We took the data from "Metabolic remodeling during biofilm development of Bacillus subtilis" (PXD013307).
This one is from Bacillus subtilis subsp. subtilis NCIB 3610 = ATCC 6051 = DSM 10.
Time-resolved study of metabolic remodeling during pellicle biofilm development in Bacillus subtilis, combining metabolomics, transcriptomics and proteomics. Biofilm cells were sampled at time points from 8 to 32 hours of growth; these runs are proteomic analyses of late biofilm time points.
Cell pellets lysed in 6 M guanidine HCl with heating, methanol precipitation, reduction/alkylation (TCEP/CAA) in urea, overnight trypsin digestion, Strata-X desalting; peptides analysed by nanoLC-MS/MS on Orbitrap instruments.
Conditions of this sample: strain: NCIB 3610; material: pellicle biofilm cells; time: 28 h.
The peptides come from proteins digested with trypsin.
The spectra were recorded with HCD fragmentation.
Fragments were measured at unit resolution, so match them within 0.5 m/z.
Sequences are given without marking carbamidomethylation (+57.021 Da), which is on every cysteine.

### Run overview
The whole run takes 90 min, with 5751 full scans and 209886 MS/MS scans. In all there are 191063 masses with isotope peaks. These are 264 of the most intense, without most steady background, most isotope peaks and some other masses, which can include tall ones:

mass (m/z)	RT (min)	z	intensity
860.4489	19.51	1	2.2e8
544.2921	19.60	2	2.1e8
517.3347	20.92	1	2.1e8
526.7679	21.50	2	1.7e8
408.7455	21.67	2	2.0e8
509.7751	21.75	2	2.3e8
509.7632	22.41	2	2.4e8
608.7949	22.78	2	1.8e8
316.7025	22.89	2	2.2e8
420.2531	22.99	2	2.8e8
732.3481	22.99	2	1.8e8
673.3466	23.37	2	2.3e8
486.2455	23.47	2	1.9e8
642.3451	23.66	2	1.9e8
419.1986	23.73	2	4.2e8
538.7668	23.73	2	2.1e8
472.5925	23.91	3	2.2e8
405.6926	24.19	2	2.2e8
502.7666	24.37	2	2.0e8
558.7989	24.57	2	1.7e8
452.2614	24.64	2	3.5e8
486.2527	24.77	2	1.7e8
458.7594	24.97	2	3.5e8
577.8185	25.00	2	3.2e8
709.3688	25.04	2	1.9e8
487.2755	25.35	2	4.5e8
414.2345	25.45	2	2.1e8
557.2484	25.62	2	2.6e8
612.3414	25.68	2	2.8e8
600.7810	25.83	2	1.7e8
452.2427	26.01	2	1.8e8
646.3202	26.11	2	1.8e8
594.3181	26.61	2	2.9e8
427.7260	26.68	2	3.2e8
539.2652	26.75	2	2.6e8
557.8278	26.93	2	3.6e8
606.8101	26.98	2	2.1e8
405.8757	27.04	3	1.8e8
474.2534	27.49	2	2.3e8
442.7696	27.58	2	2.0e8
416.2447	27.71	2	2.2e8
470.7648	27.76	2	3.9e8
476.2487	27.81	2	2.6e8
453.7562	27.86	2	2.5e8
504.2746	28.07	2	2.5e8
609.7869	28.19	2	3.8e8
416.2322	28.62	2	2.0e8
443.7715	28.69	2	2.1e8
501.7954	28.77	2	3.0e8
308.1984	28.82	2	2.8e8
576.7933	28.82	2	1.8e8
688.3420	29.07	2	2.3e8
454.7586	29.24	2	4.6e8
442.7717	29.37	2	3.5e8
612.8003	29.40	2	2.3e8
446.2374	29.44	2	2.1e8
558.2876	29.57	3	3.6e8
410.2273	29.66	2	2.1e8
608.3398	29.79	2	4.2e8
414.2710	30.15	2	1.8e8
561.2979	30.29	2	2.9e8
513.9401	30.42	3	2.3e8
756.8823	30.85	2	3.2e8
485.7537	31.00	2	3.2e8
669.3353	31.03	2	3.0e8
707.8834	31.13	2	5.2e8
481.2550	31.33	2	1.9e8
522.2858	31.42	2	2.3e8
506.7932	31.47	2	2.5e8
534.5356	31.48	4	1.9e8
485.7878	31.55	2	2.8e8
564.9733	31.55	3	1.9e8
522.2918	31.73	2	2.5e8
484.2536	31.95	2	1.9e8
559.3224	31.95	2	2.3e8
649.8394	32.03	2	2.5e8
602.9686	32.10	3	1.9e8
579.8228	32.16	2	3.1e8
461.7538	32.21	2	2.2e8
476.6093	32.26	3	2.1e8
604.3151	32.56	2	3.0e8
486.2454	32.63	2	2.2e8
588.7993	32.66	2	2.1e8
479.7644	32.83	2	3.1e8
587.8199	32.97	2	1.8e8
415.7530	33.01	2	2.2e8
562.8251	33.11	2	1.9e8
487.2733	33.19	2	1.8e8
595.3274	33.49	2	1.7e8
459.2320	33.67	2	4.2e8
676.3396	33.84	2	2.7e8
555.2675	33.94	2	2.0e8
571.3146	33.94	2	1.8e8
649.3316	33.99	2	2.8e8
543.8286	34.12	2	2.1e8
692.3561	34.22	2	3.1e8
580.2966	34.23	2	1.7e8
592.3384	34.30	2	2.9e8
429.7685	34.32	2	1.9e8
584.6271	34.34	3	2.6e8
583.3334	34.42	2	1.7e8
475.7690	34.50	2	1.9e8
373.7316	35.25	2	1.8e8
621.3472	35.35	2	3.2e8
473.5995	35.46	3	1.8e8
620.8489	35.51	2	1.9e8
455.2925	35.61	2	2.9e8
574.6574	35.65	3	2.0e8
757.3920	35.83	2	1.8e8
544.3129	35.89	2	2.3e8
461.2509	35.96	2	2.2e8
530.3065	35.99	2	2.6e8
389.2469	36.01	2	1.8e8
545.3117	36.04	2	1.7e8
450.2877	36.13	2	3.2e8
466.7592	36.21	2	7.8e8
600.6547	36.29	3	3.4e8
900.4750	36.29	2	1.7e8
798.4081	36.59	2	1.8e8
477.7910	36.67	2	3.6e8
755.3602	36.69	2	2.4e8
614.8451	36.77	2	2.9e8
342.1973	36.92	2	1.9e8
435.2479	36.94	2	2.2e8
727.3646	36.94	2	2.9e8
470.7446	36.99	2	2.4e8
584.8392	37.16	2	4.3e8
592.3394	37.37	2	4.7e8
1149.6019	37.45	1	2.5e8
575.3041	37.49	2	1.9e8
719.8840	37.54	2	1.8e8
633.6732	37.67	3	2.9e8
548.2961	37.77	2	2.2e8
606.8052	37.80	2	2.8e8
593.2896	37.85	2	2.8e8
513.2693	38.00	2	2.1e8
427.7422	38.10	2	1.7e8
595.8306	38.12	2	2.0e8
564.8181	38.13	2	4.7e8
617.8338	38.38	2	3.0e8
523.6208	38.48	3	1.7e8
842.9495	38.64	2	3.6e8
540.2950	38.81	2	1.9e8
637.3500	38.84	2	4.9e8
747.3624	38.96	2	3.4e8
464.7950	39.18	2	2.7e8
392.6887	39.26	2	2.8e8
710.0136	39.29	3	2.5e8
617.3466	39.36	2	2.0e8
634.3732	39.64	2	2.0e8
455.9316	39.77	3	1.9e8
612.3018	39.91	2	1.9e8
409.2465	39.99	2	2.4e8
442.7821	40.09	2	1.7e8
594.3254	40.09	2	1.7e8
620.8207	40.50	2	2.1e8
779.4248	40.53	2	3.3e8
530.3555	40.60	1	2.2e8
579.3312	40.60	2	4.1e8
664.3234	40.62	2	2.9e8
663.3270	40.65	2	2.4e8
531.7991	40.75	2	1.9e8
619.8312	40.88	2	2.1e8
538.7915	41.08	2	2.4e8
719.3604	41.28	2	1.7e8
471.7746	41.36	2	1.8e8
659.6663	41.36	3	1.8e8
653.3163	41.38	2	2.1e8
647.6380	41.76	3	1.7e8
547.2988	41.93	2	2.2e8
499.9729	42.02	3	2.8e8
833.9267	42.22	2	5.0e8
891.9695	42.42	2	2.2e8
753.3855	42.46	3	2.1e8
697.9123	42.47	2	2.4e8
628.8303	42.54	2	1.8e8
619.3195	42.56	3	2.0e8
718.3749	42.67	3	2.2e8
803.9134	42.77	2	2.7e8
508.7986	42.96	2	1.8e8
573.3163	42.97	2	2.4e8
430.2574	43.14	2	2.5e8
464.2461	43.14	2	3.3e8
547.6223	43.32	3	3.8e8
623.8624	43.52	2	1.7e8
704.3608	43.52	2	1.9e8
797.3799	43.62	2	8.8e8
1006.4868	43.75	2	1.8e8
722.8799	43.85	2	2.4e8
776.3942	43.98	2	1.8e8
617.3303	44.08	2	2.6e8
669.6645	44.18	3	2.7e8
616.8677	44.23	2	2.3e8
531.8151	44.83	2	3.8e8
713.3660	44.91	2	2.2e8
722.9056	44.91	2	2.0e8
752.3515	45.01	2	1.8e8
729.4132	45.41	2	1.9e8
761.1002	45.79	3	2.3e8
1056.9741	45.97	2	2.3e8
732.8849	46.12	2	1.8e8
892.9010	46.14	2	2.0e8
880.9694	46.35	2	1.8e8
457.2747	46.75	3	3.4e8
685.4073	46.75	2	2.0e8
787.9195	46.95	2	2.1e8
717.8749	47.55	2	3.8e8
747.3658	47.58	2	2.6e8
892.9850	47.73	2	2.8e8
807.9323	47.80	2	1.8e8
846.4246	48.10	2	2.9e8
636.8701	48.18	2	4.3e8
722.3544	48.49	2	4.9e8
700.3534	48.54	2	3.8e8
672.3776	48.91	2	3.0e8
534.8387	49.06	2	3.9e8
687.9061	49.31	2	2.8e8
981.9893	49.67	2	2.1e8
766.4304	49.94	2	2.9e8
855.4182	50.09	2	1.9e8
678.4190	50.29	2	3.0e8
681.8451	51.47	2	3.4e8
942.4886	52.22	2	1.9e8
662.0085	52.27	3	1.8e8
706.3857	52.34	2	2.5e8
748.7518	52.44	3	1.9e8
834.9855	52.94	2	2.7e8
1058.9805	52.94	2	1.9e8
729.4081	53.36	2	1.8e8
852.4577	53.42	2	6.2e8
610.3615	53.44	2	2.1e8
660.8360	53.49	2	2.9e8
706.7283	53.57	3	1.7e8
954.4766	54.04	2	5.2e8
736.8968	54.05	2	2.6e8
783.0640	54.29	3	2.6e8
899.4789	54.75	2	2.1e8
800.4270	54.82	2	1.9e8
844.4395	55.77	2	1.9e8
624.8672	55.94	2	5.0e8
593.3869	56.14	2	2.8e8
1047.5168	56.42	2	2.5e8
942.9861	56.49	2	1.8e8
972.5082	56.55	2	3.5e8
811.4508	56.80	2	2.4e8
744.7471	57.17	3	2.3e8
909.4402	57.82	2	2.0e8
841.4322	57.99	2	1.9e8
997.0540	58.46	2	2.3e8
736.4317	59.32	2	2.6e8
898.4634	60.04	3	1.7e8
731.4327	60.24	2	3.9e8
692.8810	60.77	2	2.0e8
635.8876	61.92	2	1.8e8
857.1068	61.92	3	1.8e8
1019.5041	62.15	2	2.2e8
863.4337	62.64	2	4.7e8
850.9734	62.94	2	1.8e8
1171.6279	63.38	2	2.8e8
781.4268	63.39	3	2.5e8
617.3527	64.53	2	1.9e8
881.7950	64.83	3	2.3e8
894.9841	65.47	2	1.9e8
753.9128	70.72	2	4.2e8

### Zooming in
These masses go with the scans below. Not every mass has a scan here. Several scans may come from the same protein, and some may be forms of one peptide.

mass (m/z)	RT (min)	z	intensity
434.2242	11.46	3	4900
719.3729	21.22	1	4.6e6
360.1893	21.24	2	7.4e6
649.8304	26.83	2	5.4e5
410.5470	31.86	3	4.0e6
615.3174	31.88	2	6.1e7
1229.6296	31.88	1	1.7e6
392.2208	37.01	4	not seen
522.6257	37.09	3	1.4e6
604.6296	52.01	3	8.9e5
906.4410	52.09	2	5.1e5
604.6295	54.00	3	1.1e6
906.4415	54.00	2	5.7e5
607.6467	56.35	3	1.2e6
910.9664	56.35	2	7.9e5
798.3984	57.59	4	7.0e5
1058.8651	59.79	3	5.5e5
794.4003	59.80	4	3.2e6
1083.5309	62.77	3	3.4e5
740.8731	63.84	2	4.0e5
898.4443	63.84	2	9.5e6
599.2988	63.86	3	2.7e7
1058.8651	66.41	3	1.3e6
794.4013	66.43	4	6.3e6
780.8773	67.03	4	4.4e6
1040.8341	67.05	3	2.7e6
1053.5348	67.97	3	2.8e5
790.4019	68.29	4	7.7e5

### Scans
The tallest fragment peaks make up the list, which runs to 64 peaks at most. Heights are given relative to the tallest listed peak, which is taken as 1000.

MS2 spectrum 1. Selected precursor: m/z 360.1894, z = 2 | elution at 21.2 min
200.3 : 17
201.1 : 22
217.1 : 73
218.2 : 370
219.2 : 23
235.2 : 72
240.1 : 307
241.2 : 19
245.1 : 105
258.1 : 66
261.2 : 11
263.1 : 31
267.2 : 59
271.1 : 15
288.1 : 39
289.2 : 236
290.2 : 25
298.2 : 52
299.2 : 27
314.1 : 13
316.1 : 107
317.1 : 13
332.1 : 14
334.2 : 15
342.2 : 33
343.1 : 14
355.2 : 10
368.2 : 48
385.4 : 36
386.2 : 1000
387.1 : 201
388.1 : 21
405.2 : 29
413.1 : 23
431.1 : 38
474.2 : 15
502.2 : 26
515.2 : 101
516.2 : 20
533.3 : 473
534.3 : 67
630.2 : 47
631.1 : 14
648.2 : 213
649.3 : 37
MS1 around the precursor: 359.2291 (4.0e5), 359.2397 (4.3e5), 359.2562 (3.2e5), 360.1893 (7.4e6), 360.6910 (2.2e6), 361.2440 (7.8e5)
Peptide: ADFPAAK
Probability: 99%
Alternatives: -
Source protein: Imidazoleglycerol-phosphate dehydratase (hisB, O34683)
Identified fragments:
- 218.2: y2+
- 289.2: y3+
- 386.2: y4+
- 533.3: y5+
- 267.2: y5++
- 648.2: y6+
- 431.1: b4+
- 502.2: b5+
- 201.1: y2-NH3+
- 368.2: y4-H2O+
- 515.2: y5-H2O+
- 316.1: b3-H2O+
- 413.1: b4-H2O+
- 387.1: y4+ isotope
- 534.3: y5+ isotope
- 649.3: y6+ isotope

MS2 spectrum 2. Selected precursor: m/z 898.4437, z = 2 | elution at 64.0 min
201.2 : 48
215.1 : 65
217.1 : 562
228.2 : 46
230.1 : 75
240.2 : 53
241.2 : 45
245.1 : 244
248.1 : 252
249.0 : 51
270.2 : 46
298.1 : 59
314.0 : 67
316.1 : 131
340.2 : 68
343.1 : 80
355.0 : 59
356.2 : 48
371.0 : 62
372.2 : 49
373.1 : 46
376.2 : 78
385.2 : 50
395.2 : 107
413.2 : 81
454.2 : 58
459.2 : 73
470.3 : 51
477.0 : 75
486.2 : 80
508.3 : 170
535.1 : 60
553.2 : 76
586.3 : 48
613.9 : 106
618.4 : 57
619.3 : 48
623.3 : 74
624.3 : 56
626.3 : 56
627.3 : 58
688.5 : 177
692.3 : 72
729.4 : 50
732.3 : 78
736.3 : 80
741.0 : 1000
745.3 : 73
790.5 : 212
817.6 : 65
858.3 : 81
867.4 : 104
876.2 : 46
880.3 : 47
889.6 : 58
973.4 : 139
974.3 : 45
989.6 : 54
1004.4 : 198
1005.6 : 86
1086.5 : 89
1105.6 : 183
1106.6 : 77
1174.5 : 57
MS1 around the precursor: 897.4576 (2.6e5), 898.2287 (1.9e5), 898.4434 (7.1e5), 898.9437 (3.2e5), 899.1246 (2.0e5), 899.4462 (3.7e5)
Peptide: TDVPFMTHMLDLFTK
Probability: 99%
Alternatives: -
Source protein: Imidazoleglycerol-phosphate dehydratase (hisB, O34683)
Identified fragments:
- 248.1: y2+
- 508.3: y4+
- 623.3: y5+
- 736.3: y6+
- 867.4: y7+
- 1004.4: y8+
- 1105.6: y9+
- 553.2: y9++
- 741.0: y12++
- 790.5: y13++
- 217.1: b2+
- 316.1: b3+
- 413.2: b4+
- 230.1: y2-H2O+
- 298.1: b3-H2O+
- 385.2: a4+
- 395.2: y3+ or b4-H2O+
- 1005.6: y8+ isotope
- 1106.6: y9+ isotope

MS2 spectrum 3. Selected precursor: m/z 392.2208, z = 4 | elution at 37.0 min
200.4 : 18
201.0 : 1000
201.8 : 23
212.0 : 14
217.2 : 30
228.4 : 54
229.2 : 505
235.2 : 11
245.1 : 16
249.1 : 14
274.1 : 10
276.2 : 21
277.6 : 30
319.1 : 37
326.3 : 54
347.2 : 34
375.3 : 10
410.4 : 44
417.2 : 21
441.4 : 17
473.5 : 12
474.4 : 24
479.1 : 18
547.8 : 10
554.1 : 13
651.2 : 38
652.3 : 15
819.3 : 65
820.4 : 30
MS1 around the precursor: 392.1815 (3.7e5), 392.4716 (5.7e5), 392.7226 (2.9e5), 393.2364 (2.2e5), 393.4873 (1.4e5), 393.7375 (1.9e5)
Peptide: MLNIFKPAPHIER
Probability: 90%
Alternatives: -
Source protein: Glycerol-3-phosphate transporter (glpT, P37948)
Identified fragments:
- 417.2: y3+
- 277.6: y4++
- 651.2: y5+
- 326.3: y5++
- 819.3: y7+
- 410.4: y7++
- 474.4: y8++
- 217.2: a2+
- 652.3: y5+ isotope
- 820.4: y7+ isotope

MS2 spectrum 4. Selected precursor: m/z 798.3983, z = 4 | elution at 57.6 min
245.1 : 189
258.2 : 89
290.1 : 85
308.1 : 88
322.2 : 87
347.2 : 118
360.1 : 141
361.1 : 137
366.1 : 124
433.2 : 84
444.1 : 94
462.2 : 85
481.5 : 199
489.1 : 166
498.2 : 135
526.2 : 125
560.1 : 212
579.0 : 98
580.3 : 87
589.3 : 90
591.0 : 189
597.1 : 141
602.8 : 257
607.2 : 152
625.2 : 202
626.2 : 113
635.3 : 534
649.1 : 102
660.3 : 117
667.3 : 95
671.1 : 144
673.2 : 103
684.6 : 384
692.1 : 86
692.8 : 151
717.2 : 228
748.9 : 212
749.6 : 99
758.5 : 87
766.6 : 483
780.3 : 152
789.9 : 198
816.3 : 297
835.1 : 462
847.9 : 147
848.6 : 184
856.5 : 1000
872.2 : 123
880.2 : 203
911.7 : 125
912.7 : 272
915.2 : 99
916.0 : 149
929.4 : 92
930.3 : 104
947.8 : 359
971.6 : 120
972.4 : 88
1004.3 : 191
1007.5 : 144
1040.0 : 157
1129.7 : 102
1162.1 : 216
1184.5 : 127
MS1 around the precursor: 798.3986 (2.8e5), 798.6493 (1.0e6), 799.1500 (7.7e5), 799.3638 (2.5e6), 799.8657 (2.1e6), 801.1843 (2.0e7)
Peptide: YGSAFVPM[Oxidation]DEALAQVVIDLSNRPHLEM[Oxidation]R
Probability: 90%
Alternatives: -
Source protein: Imidazoleglycerol-phosphate dehydratase (hisB, O34683)
Identified fragments:
- 322.2: y2+
- 635.3: y10++
- 947.8: y16++
- 1004.3: y17++
- 1040.0: y18++
- 856.5: y22+++
- 308.1: b3+
- 526.2: b5+
- 625.2: b6+
- 1184.5: b11+
- 433.2: y3-H2O+
- 290.1: b3-H2O+
- 748.9: b14++ or y12++
- 847.9: b16++ or y14++

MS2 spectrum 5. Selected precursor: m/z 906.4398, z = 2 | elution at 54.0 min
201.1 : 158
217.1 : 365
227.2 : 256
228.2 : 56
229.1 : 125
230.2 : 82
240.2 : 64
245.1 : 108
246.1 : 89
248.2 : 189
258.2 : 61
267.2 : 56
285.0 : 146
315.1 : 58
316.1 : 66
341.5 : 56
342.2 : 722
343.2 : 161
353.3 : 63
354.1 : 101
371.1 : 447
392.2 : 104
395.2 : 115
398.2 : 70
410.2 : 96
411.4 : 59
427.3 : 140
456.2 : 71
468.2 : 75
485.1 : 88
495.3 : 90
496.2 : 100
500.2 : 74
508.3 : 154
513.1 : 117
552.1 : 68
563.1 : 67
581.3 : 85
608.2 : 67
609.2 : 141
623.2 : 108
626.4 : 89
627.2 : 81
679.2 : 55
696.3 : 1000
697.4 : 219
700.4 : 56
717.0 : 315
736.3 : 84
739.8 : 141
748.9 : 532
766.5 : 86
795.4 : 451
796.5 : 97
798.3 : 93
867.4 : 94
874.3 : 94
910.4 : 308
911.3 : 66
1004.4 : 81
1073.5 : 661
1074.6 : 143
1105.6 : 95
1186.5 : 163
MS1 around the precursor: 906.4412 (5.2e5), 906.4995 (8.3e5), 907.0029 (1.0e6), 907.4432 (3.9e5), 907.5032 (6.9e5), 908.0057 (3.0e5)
Against scan 2, this peptide measures about 15.99 Da heavier. Recurring here: that scan's b3+, y2+, y4+, y5+, y6+, y7+, y8+ and y9+. Shifted by that mass, divided by the ion's charge: scan 2's y12++ to 748.9.
Peptide: TDVPFM[Oxidation]THMLDLFTK
Probability: 98%
Alternatives: -
Source protein: Imidazoleglycerol-phosphate dehydratase (hisB, O34683)
Identified fragments:
- 248.2: y2+
- 508.3: y4+
- 623.2: y5+
- 736.3: y6+
- 867.4: y7+
- 1004.4: y8+
- 1105.6: y9+
- 748.9: y12++
- 217.1: b2+
- 316.1: b3+
- 679.2: a6+
- 395.2: y3+ or b4-H2O+

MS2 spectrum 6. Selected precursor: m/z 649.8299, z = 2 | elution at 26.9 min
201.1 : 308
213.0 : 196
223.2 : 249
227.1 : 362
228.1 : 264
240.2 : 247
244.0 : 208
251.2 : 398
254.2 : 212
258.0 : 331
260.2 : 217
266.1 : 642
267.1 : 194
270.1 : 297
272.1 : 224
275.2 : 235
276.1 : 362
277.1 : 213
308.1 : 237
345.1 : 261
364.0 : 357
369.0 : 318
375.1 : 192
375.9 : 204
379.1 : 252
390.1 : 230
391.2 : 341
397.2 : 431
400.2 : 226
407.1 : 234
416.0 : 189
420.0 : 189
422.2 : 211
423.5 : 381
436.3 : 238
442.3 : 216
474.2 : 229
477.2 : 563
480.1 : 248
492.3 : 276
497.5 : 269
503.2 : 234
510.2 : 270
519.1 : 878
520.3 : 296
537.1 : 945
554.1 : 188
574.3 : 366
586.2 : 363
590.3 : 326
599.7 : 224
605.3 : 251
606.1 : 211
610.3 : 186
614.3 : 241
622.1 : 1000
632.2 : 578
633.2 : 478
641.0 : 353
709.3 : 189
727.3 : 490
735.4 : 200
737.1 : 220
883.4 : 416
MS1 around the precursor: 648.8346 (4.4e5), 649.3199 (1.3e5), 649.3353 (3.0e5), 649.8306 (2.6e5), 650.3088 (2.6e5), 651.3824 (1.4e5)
Peptide: ASEQGVHLGCLK
Probability: 99%
Alternatives: -
Source protein: Probable molybdopterin-guanine dinucleotide biosynthesis adapter protein (mobB, O31704)
Identified fragments:
- 420.0: y3+
- 477.2: y4+
- 590.3: y5+
- 727.3: y6+
- 883.4: y8+
- 442.3: y8++
- 614.3: y11++
- 416.0: b4+
- 709.3: b7+
- 270.1: b3-H2O+
- 554.1: b6-H2O+
- 260.2: y2+ or a3+
- 641.0: precursor-H2O++

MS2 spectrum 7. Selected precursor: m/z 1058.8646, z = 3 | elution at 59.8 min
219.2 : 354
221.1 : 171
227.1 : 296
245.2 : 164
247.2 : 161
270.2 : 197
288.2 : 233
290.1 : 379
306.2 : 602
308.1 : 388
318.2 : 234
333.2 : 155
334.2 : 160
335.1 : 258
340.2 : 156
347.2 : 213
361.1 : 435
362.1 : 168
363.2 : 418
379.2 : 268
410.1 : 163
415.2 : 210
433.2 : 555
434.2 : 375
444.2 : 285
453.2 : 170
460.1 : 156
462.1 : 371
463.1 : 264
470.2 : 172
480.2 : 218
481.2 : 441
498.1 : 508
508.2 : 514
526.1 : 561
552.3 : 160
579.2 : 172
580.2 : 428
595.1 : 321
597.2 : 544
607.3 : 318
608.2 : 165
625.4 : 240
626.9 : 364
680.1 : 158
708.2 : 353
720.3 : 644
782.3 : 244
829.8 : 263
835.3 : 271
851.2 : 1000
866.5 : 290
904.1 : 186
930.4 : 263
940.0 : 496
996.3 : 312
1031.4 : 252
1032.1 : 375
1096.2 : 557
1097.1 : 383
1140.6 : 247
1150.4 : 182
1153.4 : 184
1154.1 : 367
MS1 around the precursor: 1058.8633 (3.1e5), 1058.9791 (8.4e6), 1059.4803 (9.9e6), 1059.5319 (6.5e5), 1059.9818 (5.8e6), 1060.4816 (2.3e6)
Compared with scan 4, this peptide measures about 15.99 Da lighter. The peaks in common include scan 4's b3+, b5+ and b6+. Shifted by that mass, divided by the ion's charge: scan 4's y2+ to 306.2, y16++ to 940.0, y17++ to 996.3.
Peptide: YGSAFVPM[Oxidation]DEALAQVVIDLSNRPHLEMR
Probability: 99%
Alternatives: -
Source protein: Imidazoleglycerol-phosphate dehydratase (hisB, O34683)
Identified fragments:
- 306.2: y2+
- 782.3: y6+
- 904.1: y15++
- 940.0: y16++
- 996.3: y17++
- 1031.4: y18++
- 1096.2: y19++
- 1153.4: y20++
- 221.1: b2+
- 308.1: b3+
- 379.2: b4+
- 526.1: b5+
- 625.4: b6+
- 288.2: y2-H2O+
- 290.1: b3-H2O+
- 361.1: b4-H2O+
- 607.3: b6-H2O+
- 626.9: y16+++ or y10++
- 608.2: b6-H2O+ isotope

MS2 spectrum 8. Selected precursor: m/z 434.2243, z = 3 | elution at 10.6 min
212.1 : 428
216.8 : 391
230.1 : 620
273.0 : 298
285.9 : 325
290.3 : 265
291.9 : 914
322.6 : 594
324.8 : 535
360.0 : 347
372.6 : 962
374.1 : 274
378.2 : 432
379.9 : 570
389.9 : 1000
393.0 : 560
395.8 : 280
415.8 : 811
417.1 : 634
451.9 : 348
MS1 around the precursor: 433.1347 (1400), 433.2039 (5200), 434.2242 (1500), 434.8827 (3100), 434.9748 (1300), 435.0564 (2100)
Peptide: unknown

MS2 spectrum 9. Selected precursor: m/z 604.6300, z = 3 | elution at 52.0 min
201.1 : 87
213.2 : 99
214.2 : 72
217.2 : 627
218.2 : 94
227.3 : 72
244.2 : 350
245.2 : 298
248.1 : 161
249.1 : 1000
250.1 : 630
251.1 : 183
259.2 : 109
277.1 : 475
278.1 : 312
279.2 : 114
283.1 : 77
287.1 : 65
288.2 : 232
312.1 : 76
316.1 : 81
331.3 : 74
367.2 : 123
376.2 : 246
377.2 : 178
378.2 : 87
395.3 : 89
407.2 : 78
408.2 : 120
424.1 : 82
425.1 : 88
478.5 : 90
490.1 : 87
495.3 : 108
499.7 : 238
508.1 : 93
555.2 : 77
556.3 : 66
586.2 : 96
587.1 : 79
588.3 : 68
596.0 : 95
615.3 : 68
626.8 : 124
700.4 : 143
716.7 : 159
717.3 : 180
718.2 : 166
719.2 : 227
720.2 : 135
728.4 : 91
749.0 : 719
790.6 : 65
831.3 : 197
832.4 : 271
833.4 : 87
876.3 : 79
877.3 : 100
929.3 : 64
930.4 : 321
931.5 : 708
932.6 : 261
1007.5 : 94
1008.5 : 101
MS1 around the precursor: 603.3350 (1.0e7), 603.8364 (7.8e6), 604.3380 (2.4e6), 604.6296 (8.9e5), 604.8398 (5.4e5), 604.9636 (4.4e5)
The same neutral mass as scan 5, at another charge, but 2 min earlier. A modification may sit on another residue here, which would move the fragments between the two sites. The peaks in common include that scan's b2+, b3+, y2+, y4+ and y12++.
Peptide: TDVPFMTHM[Oxidation]LDLFTK
Probability: 65%
Alternatives: TDVPFM[Oxidation]THMLDLFTK - 30%
Source protein: Imidazoleglycerol-phosphate dehydratase (hisB, O34683)
Identified fragments, taking the likeliest candidate:
- 248.1: y2+
- 395.3: y3+
- 508.1: y4+
- 312.1: y5++
- 626.8: y10++
- 749.0: y12++
- 499.7: y12+++
- 217.2: b2+
- 316.1: b3+
- 929.3: b8+
- 288.2: a3+
- 700.4: y11++ or b12-H2O++

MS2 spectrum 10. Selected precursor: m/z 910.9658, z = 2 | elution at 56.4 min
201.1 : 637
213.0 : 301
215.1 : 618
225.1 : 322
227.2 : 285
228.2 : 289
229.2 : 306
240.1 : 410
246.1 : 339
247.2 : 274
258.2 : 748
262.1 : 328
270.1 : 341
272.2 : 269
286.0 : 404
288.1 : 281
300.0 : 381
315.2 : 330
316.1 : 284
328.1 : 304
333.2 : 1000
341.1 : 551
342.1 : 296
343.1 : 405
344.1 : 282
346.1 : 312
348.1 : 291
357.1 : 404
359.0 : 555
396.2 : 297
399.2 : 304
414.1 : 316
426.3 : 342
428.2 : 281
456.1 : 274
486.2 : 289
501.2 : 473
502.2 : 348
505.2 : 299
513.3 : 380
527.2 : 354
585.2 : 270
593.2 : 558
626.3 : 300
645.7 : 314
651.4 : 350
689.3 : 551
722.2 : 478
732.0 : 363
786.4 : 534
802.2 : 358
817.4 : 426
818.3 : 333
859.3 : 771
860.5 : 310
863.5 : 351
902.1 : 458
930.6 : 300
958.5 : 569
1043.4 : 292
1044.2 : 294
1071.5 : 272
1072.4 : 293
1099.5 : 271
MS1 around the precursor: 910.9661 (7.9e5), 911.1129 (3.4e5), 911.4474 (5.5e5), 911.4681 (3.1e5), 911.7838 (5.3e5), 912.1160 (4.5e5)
Peptide: VGTFDTELVHEFLWK
Probability: 99%
Alternatives: -
Source protein: Imidazoleglycerol-phosphate dehydratase (hisB, O34683)
Identified fragments:
- 333.2: y2+
- 593.2: y4+
- 722.2: y5+
- 859.3: y6+
- 958.5: y7+
- 1071.5: y8+
- 651.4: y10++
- 258.2: b3+
- 863.5: b8+
- 1099.5: b10+
- 315.2: y2-H2O+
- 428.2: y3-H2O+
- 240.1: b3-H2O+
- 902.1: precursor-H2O++
- 860.5: y6+ isotope

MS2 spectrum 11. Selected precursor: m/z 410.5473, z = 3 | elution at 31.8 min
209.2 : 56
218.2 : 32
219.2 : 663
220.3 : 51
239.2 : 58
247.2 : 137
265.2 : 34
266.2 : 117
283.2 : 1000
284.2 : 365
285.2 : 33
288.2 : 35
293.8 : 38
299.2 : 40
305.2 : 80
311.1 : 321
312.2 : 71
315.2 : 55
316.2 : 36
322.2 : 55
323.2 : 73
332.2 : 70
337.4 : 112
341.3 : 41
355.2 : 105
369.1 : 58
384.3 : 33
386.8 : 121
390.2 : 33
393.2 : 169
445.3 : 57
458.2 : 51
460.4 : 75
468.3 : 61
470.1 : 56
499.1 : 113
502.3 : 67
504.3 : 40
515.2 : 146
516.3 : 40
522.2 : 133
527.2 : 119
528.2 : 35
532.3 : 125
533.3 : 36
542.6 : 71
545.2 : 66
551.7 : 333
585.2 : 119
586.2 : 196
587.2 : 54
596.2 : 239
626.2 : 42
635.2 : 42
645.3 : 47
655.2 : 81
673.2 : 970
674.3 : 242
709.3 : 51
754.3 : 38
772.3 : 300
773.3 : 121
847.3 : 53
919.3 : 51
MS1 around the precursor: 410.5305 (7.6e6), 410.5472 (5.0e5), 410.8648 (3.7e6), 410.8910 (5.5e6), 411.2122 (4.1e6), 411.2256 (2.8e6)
Peptide: HGQFDLSINAK
Probability: 99%
Alternatives: -
Source protein: Imidazoleglycerol-phosphate dehydratase (hisB, O34683)
Identified fragments:
- 218.2: y2+
- 332.2: y3+
- 532.3: y5+
- 645.3: y6+
- 470.1: b4+
- 585.2: b5+
- 393.2: b7++
- 515.2: y5-NH3+
- 305.2: b3-H2O+
- 516.3: y5-NH3+ isotope
- 533.3: y5+ isotope

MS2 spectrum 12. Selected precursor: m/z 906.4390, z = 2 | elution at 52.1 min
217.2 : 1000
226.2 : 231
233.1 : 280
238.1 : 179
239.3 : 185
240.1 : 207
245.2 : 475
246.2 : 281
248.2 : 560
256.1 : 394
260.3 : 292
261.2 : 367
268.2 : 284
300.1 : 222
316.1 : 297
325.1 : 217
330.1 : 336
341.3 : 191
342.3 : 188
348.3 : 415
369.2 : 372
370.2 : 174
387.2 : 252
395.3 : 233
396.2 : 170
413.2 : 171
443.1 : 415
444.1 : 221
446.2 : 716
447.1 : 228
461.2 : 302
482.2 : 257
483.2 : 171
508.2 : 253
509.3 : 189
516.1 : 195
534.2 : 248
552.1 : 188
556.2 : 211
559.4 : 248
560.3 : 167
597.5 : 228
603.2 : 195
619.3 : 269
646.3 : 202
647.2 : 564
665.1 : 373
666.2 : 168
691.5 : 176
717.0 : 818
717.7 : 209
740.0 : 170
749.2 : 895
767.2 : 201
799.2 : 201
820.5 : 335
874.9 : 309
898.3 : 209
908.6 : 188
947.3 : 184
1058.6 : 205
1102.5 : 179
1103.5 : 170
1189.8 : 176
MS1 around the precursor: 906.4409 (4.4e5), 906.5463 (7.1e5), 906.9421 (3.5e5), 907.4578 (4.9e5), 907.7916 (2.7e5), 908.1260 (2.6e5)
Same precursor as scan 5, but 2 min earlier. A modification may sit on another residue here, which would move the fragments between the two sites. Shared peaks include scan 5's b2+, b3+, y2+, y4+ and y12++.
Peptide: TDVPFMTHM[Oxidation]LDLFTK
Probability: 75%
Alternatives: TDVPFM[Oxidation]THMLDLFTK - 20%
Source protein: Imidazoleglycerol-phosphate dehydratase (hisB, O34683)
Identified fragments, taking the likeliest candidate:
- 248.2: y2+
- 395.3: y3+
- 508.2: y4+
- 749.2: y12++
- 217.2: b2+
- 316.1: b3+
- 413.2: b4+
- 691.5: b6+
- 1058.6: b9-H2O+

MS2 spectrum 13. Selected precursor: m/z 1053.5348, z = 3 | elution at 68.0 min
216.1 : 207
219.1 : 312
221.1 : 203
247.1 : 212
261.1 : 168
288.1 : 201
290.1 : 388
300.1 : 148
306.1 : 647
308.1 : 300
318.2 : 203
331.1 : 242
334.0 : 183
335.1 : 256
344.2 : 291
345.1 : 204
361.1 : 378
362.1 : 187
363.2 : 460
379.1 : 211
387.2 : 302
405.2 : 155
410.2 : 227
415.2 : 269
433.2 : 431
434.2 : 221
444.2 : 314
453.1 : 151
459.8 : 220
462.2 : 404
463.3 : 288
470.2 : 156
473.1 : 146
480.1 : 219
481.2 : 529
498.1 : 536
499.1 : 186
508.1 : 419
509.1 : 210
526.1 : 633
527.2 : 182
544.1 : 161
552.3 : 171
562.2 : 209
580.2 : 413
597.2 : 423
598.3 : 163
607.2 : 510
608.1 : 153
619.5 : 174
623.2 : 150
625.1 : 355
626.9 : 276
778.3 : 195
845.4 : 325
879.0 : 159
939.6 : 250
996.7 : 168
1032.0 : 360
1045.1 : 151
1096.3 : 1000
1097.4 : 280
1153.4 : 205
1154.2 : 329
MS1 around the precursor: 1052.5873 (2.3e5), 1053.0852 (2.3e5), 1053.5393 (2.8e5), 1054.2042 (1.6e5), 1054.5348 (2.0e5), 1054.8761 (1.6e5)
Compared with scan 7, this peptide measures about 15.99 Da lighter. The peaks in common include scan 7's b2+, b3+, b4+, b5+, y2+, y16++, y19++ and y20++.
Peptide: YGSAFVPMDEALAQVVIDLSNRPHLEMR
Probability: 90%
Alternatives: -
Source protein: Imidazoleglycerol-phosphate dehydratase (hisB, O34683)
Identified fragments:
- 306.1: y2+
- 939.6: y16++
- 1032.0: y18++
- 1096.3: y19++
- 1153.4: y20++
- 845.4: y22+++
- 221.1: b2+
- 308.1: b3+
- 379.1: b4+
- 526.1: b5+
- 361.1: b4-H2O+
- 508.1: b5-H2O+
- 1045.1: b20-H2O++
- 626.9: y10++ or y16+++
- 527.2: b5+ isotope

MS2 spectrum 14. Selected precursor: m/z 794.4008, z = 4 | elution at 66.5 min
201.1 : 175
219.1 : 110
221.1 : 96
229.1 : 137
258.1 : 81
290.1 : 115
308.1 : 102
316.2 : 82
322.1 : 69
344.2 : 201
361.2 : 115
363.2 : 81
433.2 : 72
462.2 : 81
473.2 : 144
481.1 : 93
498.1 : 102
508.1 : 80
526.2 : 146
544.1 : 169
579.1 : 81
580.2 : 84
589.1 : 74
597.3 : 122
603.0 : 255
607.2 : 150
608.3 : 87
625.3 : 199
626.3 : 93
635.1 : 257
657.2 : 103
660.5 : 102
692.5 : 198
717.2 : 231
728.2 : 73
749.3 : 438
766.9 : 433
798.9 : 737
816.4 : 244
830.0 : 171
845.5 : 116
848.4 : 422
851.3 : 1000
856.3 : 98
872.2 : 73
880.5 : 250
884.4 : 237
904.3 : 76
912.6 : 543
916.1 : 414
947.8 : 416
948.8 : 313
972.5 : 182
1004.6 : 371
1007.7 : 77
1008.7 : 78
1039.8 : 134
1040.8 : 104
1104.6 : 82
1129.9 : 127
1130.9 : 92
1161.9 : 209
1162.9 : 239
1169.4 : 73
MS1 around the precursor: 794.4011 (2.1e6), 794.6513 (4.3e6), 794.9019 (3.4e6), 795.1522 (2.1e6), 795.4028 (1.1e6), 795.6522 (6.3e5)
Same neutral mass as scan 7, at another charge, but 7 min later. A modification may sit on another residue here, which would move the fragments between the two sites. Recurring here: that scan's b2+, b3+, b5+ and b6+.
Peptide: YGSAFVPMDEALAQVVIDLSNRPHLEM[Oxidation]R
Probability: 99%
Alternatives: -
Source protein: Imidazoleglycerol-phosphate dehydratase (hisB, O34683)
Identified fragments:
- 322.1: y2+
- 692.5: y11++
- 749.3: y12++
- 848.4: y14++
- 947.8: y16++
- 1039.8: y18++
- 1161.9: y20++
- 221.1: b2+
- 308.1: b3+
- 526.2: b5+
- 625.3: b6+
- 433.2: y3-H2O+
- 290.1: b3-H2O+
- 361.2: b4-H2O+
- 508.1: b5-H2O+
- 597.3: a6+
- 626.3: b6+ isotope

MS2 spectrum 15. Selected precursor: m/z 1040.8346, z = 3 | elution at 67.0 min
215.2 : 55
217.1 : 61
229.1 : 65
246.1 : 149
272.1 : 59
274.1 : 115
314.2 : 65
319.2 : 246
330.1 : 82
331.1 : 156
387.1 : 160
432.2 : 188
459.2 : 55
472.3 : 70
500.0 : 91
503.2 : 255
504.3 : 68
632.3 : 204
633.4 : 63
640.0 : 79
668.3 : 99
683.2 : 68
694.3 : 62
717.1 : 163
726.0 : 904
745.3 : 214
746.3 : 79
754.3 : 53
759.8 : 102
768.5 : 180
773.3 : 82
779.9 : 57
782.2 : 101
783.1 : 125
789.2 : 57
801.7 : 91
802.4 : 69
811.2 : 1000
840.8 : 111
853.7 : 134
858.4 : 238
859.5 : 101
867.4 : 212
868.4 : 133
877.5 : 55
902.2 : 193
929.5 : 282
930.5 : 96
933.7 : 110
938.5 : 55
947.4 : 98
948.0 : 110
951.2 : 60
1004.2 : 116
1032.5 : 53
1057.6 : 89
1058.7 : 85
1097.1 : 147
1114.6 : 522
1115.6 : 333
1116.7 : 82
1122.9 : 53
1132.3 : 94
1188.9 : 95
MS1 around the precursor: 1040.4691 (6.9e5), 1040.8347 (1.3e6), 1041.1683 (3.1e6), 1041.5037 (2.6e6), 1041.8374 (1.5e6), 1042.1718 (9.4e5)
Peptide: GDVDIDDHHTTEDIGICLGQALLEALGDK
Probability: 99%
Alternatives: -
Source protein: Imidazoleglycerol-phosphate dehydratase (hisB, O34683)
Identified fragments:
- 319.2: y3+
- 432.2: y4+
- 503.2: y5+
- 632.3: y6+
- 745.3: y7+
- 858.4: y8+
- 929.5: y9+
- 1057.6: y10+
- 1114.6: y11+
- 694.3: y13++
- 779.9: y15++
- 272.1: b3+
- 387.1: b4+
- 668.3: b12++
- 726.0: b13++
- 782.2: b14++
- 811.2: b15++
- 947.4: b17++
- 1032.5: b19++
- 1132.3: b21++
- 1188.9: b22++
- 773.3: b14-H2O++
- 938.5: b17-H2O++
- 1122.9: b21-H2O++
- 472.3: a5+
- 867.4: b8+ or b16++
- 1004.2: b18++ or b9+
- 504.3: y5+ isotope
- 633.4: y6+ isotope
- 746.3: y7+ isotope
- 859.5: y8+ isotope
- 930.5: y9+ isotope
- 1115.6: y11+ isotope

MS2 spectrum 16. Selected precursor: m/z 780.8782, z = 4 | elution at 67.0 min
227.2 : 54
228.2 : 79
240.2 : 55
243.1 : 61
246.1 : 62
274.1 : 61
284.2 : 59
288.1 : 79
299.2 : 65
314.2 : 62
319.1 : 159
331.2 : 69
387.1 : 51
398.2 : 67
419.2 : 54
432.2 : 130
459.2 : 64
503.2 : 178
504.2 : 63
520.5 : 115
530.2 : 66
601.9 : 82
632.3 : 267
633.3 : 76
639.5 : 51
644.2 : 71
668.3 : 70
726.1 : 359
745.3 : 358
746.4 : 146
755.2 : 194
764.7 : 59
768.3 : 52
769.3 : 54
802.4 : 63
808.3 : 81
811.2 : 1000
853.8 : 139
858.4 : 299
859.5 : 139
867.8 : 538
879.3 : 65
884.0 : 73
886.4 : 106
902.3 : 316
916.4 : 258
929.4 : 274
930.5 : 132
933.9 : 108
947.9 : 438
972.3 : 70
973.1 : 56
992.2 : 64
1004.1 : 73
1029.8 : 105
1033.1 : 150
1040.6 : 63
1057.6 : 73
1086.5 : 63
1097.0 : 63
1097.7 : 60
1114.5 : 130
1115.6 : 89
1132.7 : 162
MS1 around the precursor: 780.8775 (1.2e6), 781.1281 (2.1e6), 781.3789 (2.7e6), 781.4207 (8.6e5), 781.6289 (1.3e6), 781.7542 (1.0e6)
The same neutral mass as scan 15, in a different charge state and at about the same time. Recurring here: that scan's y4+, y5+, y6+, y7+, y8+, y9+, y10+ and y11+.
Peptide: GDVDIDDHHTTEDIGICLGQALLEALGDK
Probability: 99%
Alternatives: -
Source protein: Imidazoleglycerol-phosphate dehydratase (hisB, O34683)
Identified fragments:
- 319.1: y3+
- 432.2: y4+
- 503.2: y5+
- 632.3: y6+
- 745.3: y7+
- 858.4: y8+
- 929.4: y9+
- 1057.6: y10+
- 1114.5: y11+
- 387.1: b4+
- 668.3: b12++
- 726.1: b13++
- 811.2: b15++
- 867.8: b16++
- 947.9: b17++
- 1004.1: b18++
- 755.2: b21+++
- 1040.6: y10-NH3+
- 504.2: y5+ isotope
- 633.3: y6+ isotope
- 746.4: y7+ isotope
- 859.5: y8+ isotope
- 930.5: y9+ isotope
- 1115.6: y11+ isotope

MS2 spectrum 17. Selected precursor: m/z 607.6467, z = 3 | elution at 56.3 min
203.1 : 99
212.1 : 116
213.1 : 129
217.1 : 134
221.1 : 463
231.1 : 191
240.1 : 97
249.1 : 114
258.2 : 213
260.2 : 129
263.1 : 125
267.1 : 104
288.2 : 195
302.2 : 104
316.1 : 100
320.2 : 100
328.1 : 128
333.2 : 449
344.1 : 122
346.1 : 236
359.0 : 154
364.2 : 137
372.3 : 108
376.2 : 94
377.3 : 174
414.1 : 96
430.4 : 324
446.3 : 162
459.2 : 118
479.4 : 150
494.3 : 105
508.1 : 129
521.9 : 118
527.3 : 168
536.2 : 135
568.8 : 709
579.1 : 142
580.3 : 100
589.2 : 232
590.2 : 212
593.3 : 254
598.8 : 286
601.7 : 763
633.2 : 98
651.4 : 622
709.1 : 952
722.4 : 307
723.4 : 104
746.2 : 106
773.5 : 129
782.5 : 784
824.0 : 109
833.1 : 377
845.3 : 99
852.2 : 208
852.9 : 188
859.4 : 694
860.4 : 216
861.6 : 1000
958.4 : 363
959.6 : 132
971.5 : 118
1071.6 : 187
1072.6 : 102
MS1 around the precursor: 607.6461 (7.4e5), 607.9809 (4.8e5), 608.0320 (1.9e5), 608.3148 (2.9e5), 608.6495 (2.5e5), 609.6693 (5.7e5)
The same neutral mass as scan 10, at another charge and at about the same time. The peaks in common include that scan's b3+, y2+, y5+, y6+, y7+, y8+ and y10++.
Peptide: VGTFDTELVHEFLWK
Probability: 99%
Alternatives: -
Source protein: Imidazoleglycerol-phosphate dehydratase (hisB, O34683)
Identified fragments:
- 333.2: y2+
- 446.3: y3+
- 722.4: y5+
- 859.4: y6+
- 430.4: y6++
- 958.4: y7+
- 1071.6: y8+
- 536.2: y8++
- 651.4: y10++
- 709.1: y11++
- 782.5: y12++
- 833.1: y13++
- 861.6: y14++
- 258.2: b3+
- 240.1: b3-H2O+
- 593.3: y4+ or a6+
- 601.7: precursor-H2O+++
- 723.4: y5+ isotope
- 860.4: y6+ isotope
- 959.6: y7+ isotope
- 1072.6: y8+ isotope

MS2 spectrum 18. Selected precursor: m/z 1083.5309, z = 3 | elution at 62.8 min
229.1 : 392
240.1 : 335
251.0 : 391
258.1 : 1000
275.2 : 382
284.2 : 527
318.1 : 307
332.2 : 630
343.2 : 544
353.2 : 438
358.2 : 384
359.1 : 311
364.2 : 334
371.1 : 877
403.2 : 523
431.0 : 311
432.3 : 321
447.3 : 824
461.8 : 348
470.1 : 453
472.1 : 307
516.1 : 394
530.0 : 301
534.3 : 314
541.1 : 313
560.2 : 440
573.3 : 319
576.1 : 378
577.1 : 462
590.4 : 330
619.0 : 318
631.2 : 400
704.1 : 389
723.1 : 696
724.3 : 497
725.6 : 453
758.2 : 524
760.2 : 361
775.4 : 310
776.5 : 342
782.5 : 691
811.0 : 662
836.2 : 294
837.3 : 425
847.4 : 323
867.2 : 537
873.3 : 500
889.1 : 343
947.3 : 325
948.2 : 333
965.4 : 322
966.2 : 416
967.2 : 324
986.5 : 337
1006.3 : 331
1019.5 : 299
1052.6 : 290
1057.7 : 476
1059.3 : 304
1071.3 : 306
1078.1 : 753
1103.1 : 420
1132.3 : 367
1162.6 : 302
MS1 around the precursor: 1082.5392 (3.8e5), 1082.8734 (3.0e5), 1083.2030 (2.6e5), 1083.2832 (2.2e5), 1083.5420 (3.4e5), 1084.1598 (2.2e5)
Relative to scan 16, the neutral mass is about 128.09 Da heavier. Shared peaks include scan 16's b15++. Shifted by that mass: that scan's y3+ to 447.3 (y4+ here), y4+ to 560.2 (y5+ here), y5+ to 631.2 (y6+ here), y6+ to 760.2 (y7+ here), y7+ to 873.3 (y8+ here).
Peptide: GDVDIDDHHTTEDIGICLGQALLEALGDKK
Probability: 90%
Alternatives: -
Source protein: Imidazoleglycerol-phosphate dehydratase (hisB, O34683)
Identified fragments:
- 275.2: y2+
- 447.3: y4+
- 560.2: y5+
- 631.2: y6+
- 760.2: y7+
- 873.3: y8+
- 986.5: y9+
- 1057.7: y10+
- 811.0: b15++
- 947.3: b17++
- 867.2: b8+ or b16++

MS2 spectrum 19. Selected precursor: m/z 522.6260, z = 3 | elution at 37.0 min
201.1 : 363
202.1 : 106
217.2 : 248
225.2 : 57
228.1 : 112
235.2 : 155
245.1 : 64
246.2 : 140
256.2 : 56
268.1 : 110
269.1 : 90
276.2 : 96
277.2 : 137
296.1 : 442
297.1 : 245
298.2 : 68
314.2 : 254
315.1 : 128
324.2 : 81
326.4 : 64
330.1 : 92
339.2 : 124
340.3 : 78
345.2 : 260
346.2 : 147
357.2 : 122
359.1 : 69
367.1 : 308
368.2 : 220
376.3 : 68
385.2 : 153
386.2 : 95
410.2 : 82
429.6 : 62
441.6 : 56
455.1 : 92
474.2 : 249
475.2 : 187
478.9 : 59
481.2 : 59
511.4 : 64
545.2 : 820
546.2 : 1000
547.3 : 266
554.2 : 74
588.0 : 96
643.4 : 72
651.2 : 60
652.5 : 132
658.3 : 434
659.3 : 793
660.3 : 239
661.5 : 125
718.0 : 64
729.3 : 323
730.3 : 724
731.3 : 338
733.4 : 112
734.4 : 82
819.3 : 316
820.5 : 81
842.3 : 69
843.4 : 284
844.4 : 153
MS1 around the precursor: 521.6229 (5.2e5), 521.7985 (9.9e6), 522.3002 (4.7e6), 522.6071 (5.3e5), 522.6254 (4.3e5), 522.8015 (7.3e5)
Same neutral mass as scan 3, in a different charge state and at about the same time. Shared peaks include scan 3's y5+, y5++, y7+, y7++ and y8++.
Peptide: MLNIFKPAPHIER
Probability: 99%
Alternatives: -
Source protein: Glycerol-3-phosphate transporter (glpT, P37948)
Identified fragments:
- 554.2: y4+
- 651.2: y5+
- 326.4: y5++
- 819.3: y7+
- 410.2: y7++
- 474.2: y8++
- 718.0: y12++
- 245.1: b2+
- 359.1: b3+
- 455.1: b4-NH3+
- 217.2: a2+
- 820.5: y7+ isotope

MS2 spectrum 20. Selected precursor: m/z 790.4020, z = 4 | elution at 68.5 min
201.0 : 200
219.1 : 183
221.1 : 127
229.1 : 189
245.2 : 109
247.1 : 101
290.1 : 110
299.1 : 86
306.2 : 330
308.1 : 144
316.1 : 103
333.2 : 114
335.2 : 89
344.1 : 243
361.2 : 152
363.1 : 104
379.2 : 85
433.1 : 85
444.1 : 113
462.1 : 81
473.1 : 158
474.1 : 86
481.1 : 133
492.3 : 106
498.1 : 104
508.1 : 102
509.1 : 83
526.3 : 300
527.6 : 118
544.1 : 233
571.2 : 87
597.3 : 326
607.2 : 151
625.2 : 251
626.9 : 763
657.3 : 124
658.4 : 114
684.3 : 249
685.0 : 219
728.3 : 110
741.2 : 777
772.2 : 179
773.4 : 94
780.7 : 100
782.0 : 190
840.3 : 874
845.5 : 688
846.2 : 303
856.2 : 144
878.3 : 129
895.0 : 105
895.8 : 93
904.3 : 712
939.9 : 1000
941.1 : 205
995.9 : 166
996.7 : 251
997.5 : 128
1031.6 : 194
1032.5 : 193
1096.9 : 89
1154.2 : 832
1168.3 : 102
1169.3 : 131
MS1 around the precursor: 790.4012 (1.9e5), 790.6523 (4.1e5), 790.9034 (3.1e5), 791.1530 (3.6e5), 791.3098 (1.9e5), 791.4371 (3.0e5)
Same neutral mass as scan 13, in a different charge state and at about the same time. The peaks in common include scan 13's b2+, b3+, b4+, b5+, y2+, y16++, y18++ and y22+++.
Peptide: YGSAFVPMDEALAQVVIDLSNRPHLEMR
Probability: 99%
Alternatives: -
Source protein: Imidazoleglycerol-phosphate dehydratase (hisB, O34683)
Identified fragments:
- 306.2: y2+
- 684.3: y11++
- 904.3: y15++
- 939.9: y16++
- 995.9: y17++
- 1031.6: y18++
- 845.5: y22+++
- 221.1: b2+
- 308.1: b3+
- 379.2: b4+
- 526.3: b5+
- 625.2: b6+
- 1168.3: b11+
- 508.1: b5-H2O+
- 607.2: b6-H2O+
- 626.9: y16+++ or y10++
- 840.3: y14++ or b16++

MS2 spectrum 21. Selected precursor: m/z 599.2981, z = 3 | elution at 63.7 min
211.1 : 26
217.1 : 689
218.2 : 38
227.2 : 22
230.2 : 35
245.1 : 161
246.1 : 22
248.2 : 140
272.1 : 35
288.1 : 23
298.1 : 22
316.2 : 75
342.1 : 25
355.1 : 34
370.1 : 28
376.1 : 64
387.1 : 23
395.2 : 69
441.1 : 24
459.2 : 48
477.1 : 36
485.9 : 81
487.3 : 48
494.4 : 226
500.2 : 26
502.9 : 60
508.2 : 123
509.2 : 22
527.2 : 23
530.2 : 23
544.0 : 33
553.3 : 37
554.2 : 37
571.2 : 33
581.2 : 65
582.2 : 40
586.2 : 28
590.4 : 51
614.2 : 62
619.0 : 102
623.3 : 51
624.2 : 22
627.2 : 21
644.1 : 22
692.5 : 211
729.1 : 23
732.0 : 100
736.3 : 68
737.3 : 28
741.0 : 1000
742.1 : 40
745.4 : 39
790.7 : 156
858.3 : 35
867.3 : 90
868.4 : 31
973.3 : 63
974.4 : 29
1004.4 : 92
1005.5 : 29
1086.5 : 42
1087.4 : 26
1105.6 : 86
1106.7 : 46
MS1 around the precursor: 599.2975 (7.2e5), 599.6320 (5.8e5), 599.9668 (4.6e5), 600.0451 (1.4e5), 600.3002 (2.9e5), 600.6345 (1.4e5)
The same neutral mass as scan 2, at another charge and at about the same time. Recurring here: that scan's y5+, y6+, y7+, y8+, y9+, y9++, y12++ and y13++.
Peptide: TDVPFMTHMLDLFTK
Probability: 99%
Alternatives: -
Source protein: Imidazoleglycerol-phosphate dehydratase (hisB, O34683)
Identified fragments:
- 248.2: y2+
- 508.2: y4+
- 623.3: y5+
- 736.3: y6+
- 867.3: y7+
- 1004.4: y8+
- 502.9: y8++
- 1105.6: y9+
- 553.3: y9++
- 619.0: y10++
- 741.0: y12++
- 790.7: y13++
- 217.1: b2+
- 316.2: b3+
- 230.2: y2-H2O+
- 732.0: y12-H2O++
- 298.1: b3-H2O+
- 288.1: a3+
- 494.4: y12+++ or y8-NH3++
- 692.5: y11++ or b12-H2O++
- 509.2: y4+ isotope
- 624.2: y5+ isotope
- 737.3: y6+ isotope
- 868.4: y7+ isotope
- 1005.5: y8+ isotope
- 1106.7: y9+ isotope

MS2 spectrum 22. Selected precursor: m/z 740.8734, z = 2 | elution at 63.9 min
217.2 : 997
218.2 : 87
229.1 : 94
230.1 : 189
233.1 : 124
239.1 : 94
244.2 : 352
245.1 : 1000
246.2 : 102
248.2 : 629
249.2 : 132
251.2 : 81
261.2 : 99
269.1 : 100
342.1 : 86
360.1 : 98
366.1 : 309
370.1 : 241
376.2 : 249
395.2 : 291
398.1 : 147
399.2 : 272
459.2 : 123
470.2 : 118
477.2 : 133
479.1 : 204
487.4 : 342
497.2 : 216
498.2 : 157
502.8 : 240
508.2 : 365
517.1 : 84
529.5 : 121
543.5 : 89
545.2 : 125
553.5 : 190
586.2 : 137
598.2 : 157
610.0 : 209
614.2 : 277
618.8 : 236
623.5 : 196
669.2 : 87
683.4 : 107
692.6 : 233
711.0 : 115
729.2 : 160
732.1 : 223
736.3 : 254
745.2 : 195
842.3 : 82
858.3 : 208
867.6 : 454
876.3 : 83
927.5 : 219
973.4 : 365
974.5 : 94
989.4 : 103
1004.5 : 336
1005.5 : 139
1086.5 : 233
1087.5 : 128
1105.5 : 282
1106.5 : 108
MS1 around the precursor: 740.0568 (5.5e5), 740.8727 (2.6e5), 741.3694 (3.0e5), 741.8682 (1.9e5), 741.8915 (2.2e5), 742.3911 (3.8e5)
Compared with scan 21, the neutral mass is about 315.14 Da lighter. The two peak together, so the shorter may have broken off the longer in the ion source. The peaks in common include scan 21's y4+, y6+, y7+, y8+, y8++, y9+, y9++ and y10++.
Peptide: PFMTHMLDLFTK
Probability: 99%
Alternatives: -
Source protein: Imidazoleglycerol-phosphate dehydratase (hisB, O34683)
Identified fragments:
- 248.2: y2+
- 395.2: y3+
- 508.2: y4+
- 736.3: y6+
- 867.6: y7+
- 1004.5: y8+
- 502.8: y8++
- 1105.5: y9+
- 553.5: y9++
- 618.8: y10++
- 245.1: b2+
- 376.2: b3+
- 477.2: b4+
- 614.2: b5+
- 745.2: b6+
- 858.3: b7+
- 973.4: b8+
- 487.4: b8++
- 1086.5: b9+
- 230.1: y2-H2O+
- 459.2: b4-H2O+
- 217.2: a2+
- 586.2: a5+
- 732.1: precursor-H2O++
- 974.5: b8+ isotope
- 1005.5: y8+ isotope
- 1106.5: y9+ isotope

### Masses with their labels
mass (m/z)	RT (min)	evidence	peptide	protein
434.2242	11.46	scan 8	unknown	-
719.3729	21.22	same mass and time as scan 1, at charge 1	ADFPAAK	hisB
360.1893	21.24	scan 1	ADFPAAK	hisB
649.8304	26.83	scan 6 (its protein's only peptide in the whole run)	ASEQGVHLGCLK	mobB (rests on one peptide)
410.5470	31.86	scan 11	HGQFDLSINAK	hisB
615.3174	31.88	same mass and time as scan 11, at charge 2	HGQFDLSINAK	hisB
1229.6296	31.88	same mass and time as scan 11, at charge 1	HGQFDLSINAK	hisB
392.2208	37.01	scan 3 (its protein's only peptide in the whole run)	MLNIFKPAPHIER	glpT (rests on one peptide)
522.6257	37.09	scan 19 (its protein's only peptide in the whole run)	MLNIFKPAPHIER	glpT (rests on one peptide)
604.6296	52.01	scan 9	TDVPFMTHM[Oxidation]LDLFTK (site uncertain)	hisB
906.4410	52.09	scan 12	TDVPFMTHM[Oxidation]LDLFTK (site uncertain)	hisB
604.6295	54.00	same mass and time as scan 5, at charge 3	TDVPFM[Oxidation]THMLDLFTK	hisB
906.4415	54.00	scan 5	TDVPFM[Oxidation]THMLDLFTK	hisB
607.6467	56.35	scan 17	VGTFDTELVHEFLWK	hisB
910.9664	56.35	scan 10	VGTFDTELVHEFLWK	hisB
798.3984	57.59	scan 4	YGSAFVPM[Oxidation]DEALAQVVIDLSNRPHLEM[Oxidation]R	hisB
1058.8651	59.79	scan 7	YGSAFVPM[Oxidation]DEALAQVVIDLSNRPHLEMR	hisB
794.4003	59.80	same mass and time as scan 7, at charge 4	YGSAFVPM[Oxidation]DEALAQVVIDLSNRPHLEMR	hisB
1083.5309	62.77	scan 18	GDVDIDDHHTTEDIGICLGQALLEALGDKK	hisB
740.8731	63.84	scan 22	PFMTHMLDLFTK	hisB
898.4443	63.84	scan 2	TDVPFMTHMLDLFTK	hisB
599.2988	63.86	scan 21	TDVPFMTHMLDLFTK	hisB
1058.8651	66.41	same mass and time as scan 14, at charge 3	YGSAFVPMDEALAQVVIDLSNRPHLEM[Oxidation]R	hisB
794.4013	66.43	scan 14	YGSAFVPMDEALAQVVIDLSNRPHLEM[Oxidation]R	hisB
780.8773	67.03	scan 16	GDVDIDDHHTTEDIGICLGQALLEALGDK	hisB
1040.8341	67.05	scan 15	GDVDIDDHHTTEDIGICLGQALLEALGDK	hisB
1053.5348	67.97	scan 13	YGSAFVPMDEALAQVVIDLSNRPHLEMR	hisB
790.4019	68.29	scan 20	YGSAFVPMDEALAQVVIDLSNRPHLEMR	hisB

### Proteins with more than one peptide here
- Scans 1, 2, 4, 5, 7, 9, 10, 11, 12, 13, 14, 15, 16, 17, 18, 20, 21 and 22: 8 peptides of Imidazoleglycerol-phosphate dehydratase (hisB, O34683). These scans cover residues 31-86 and 91-140 of its 194 residues.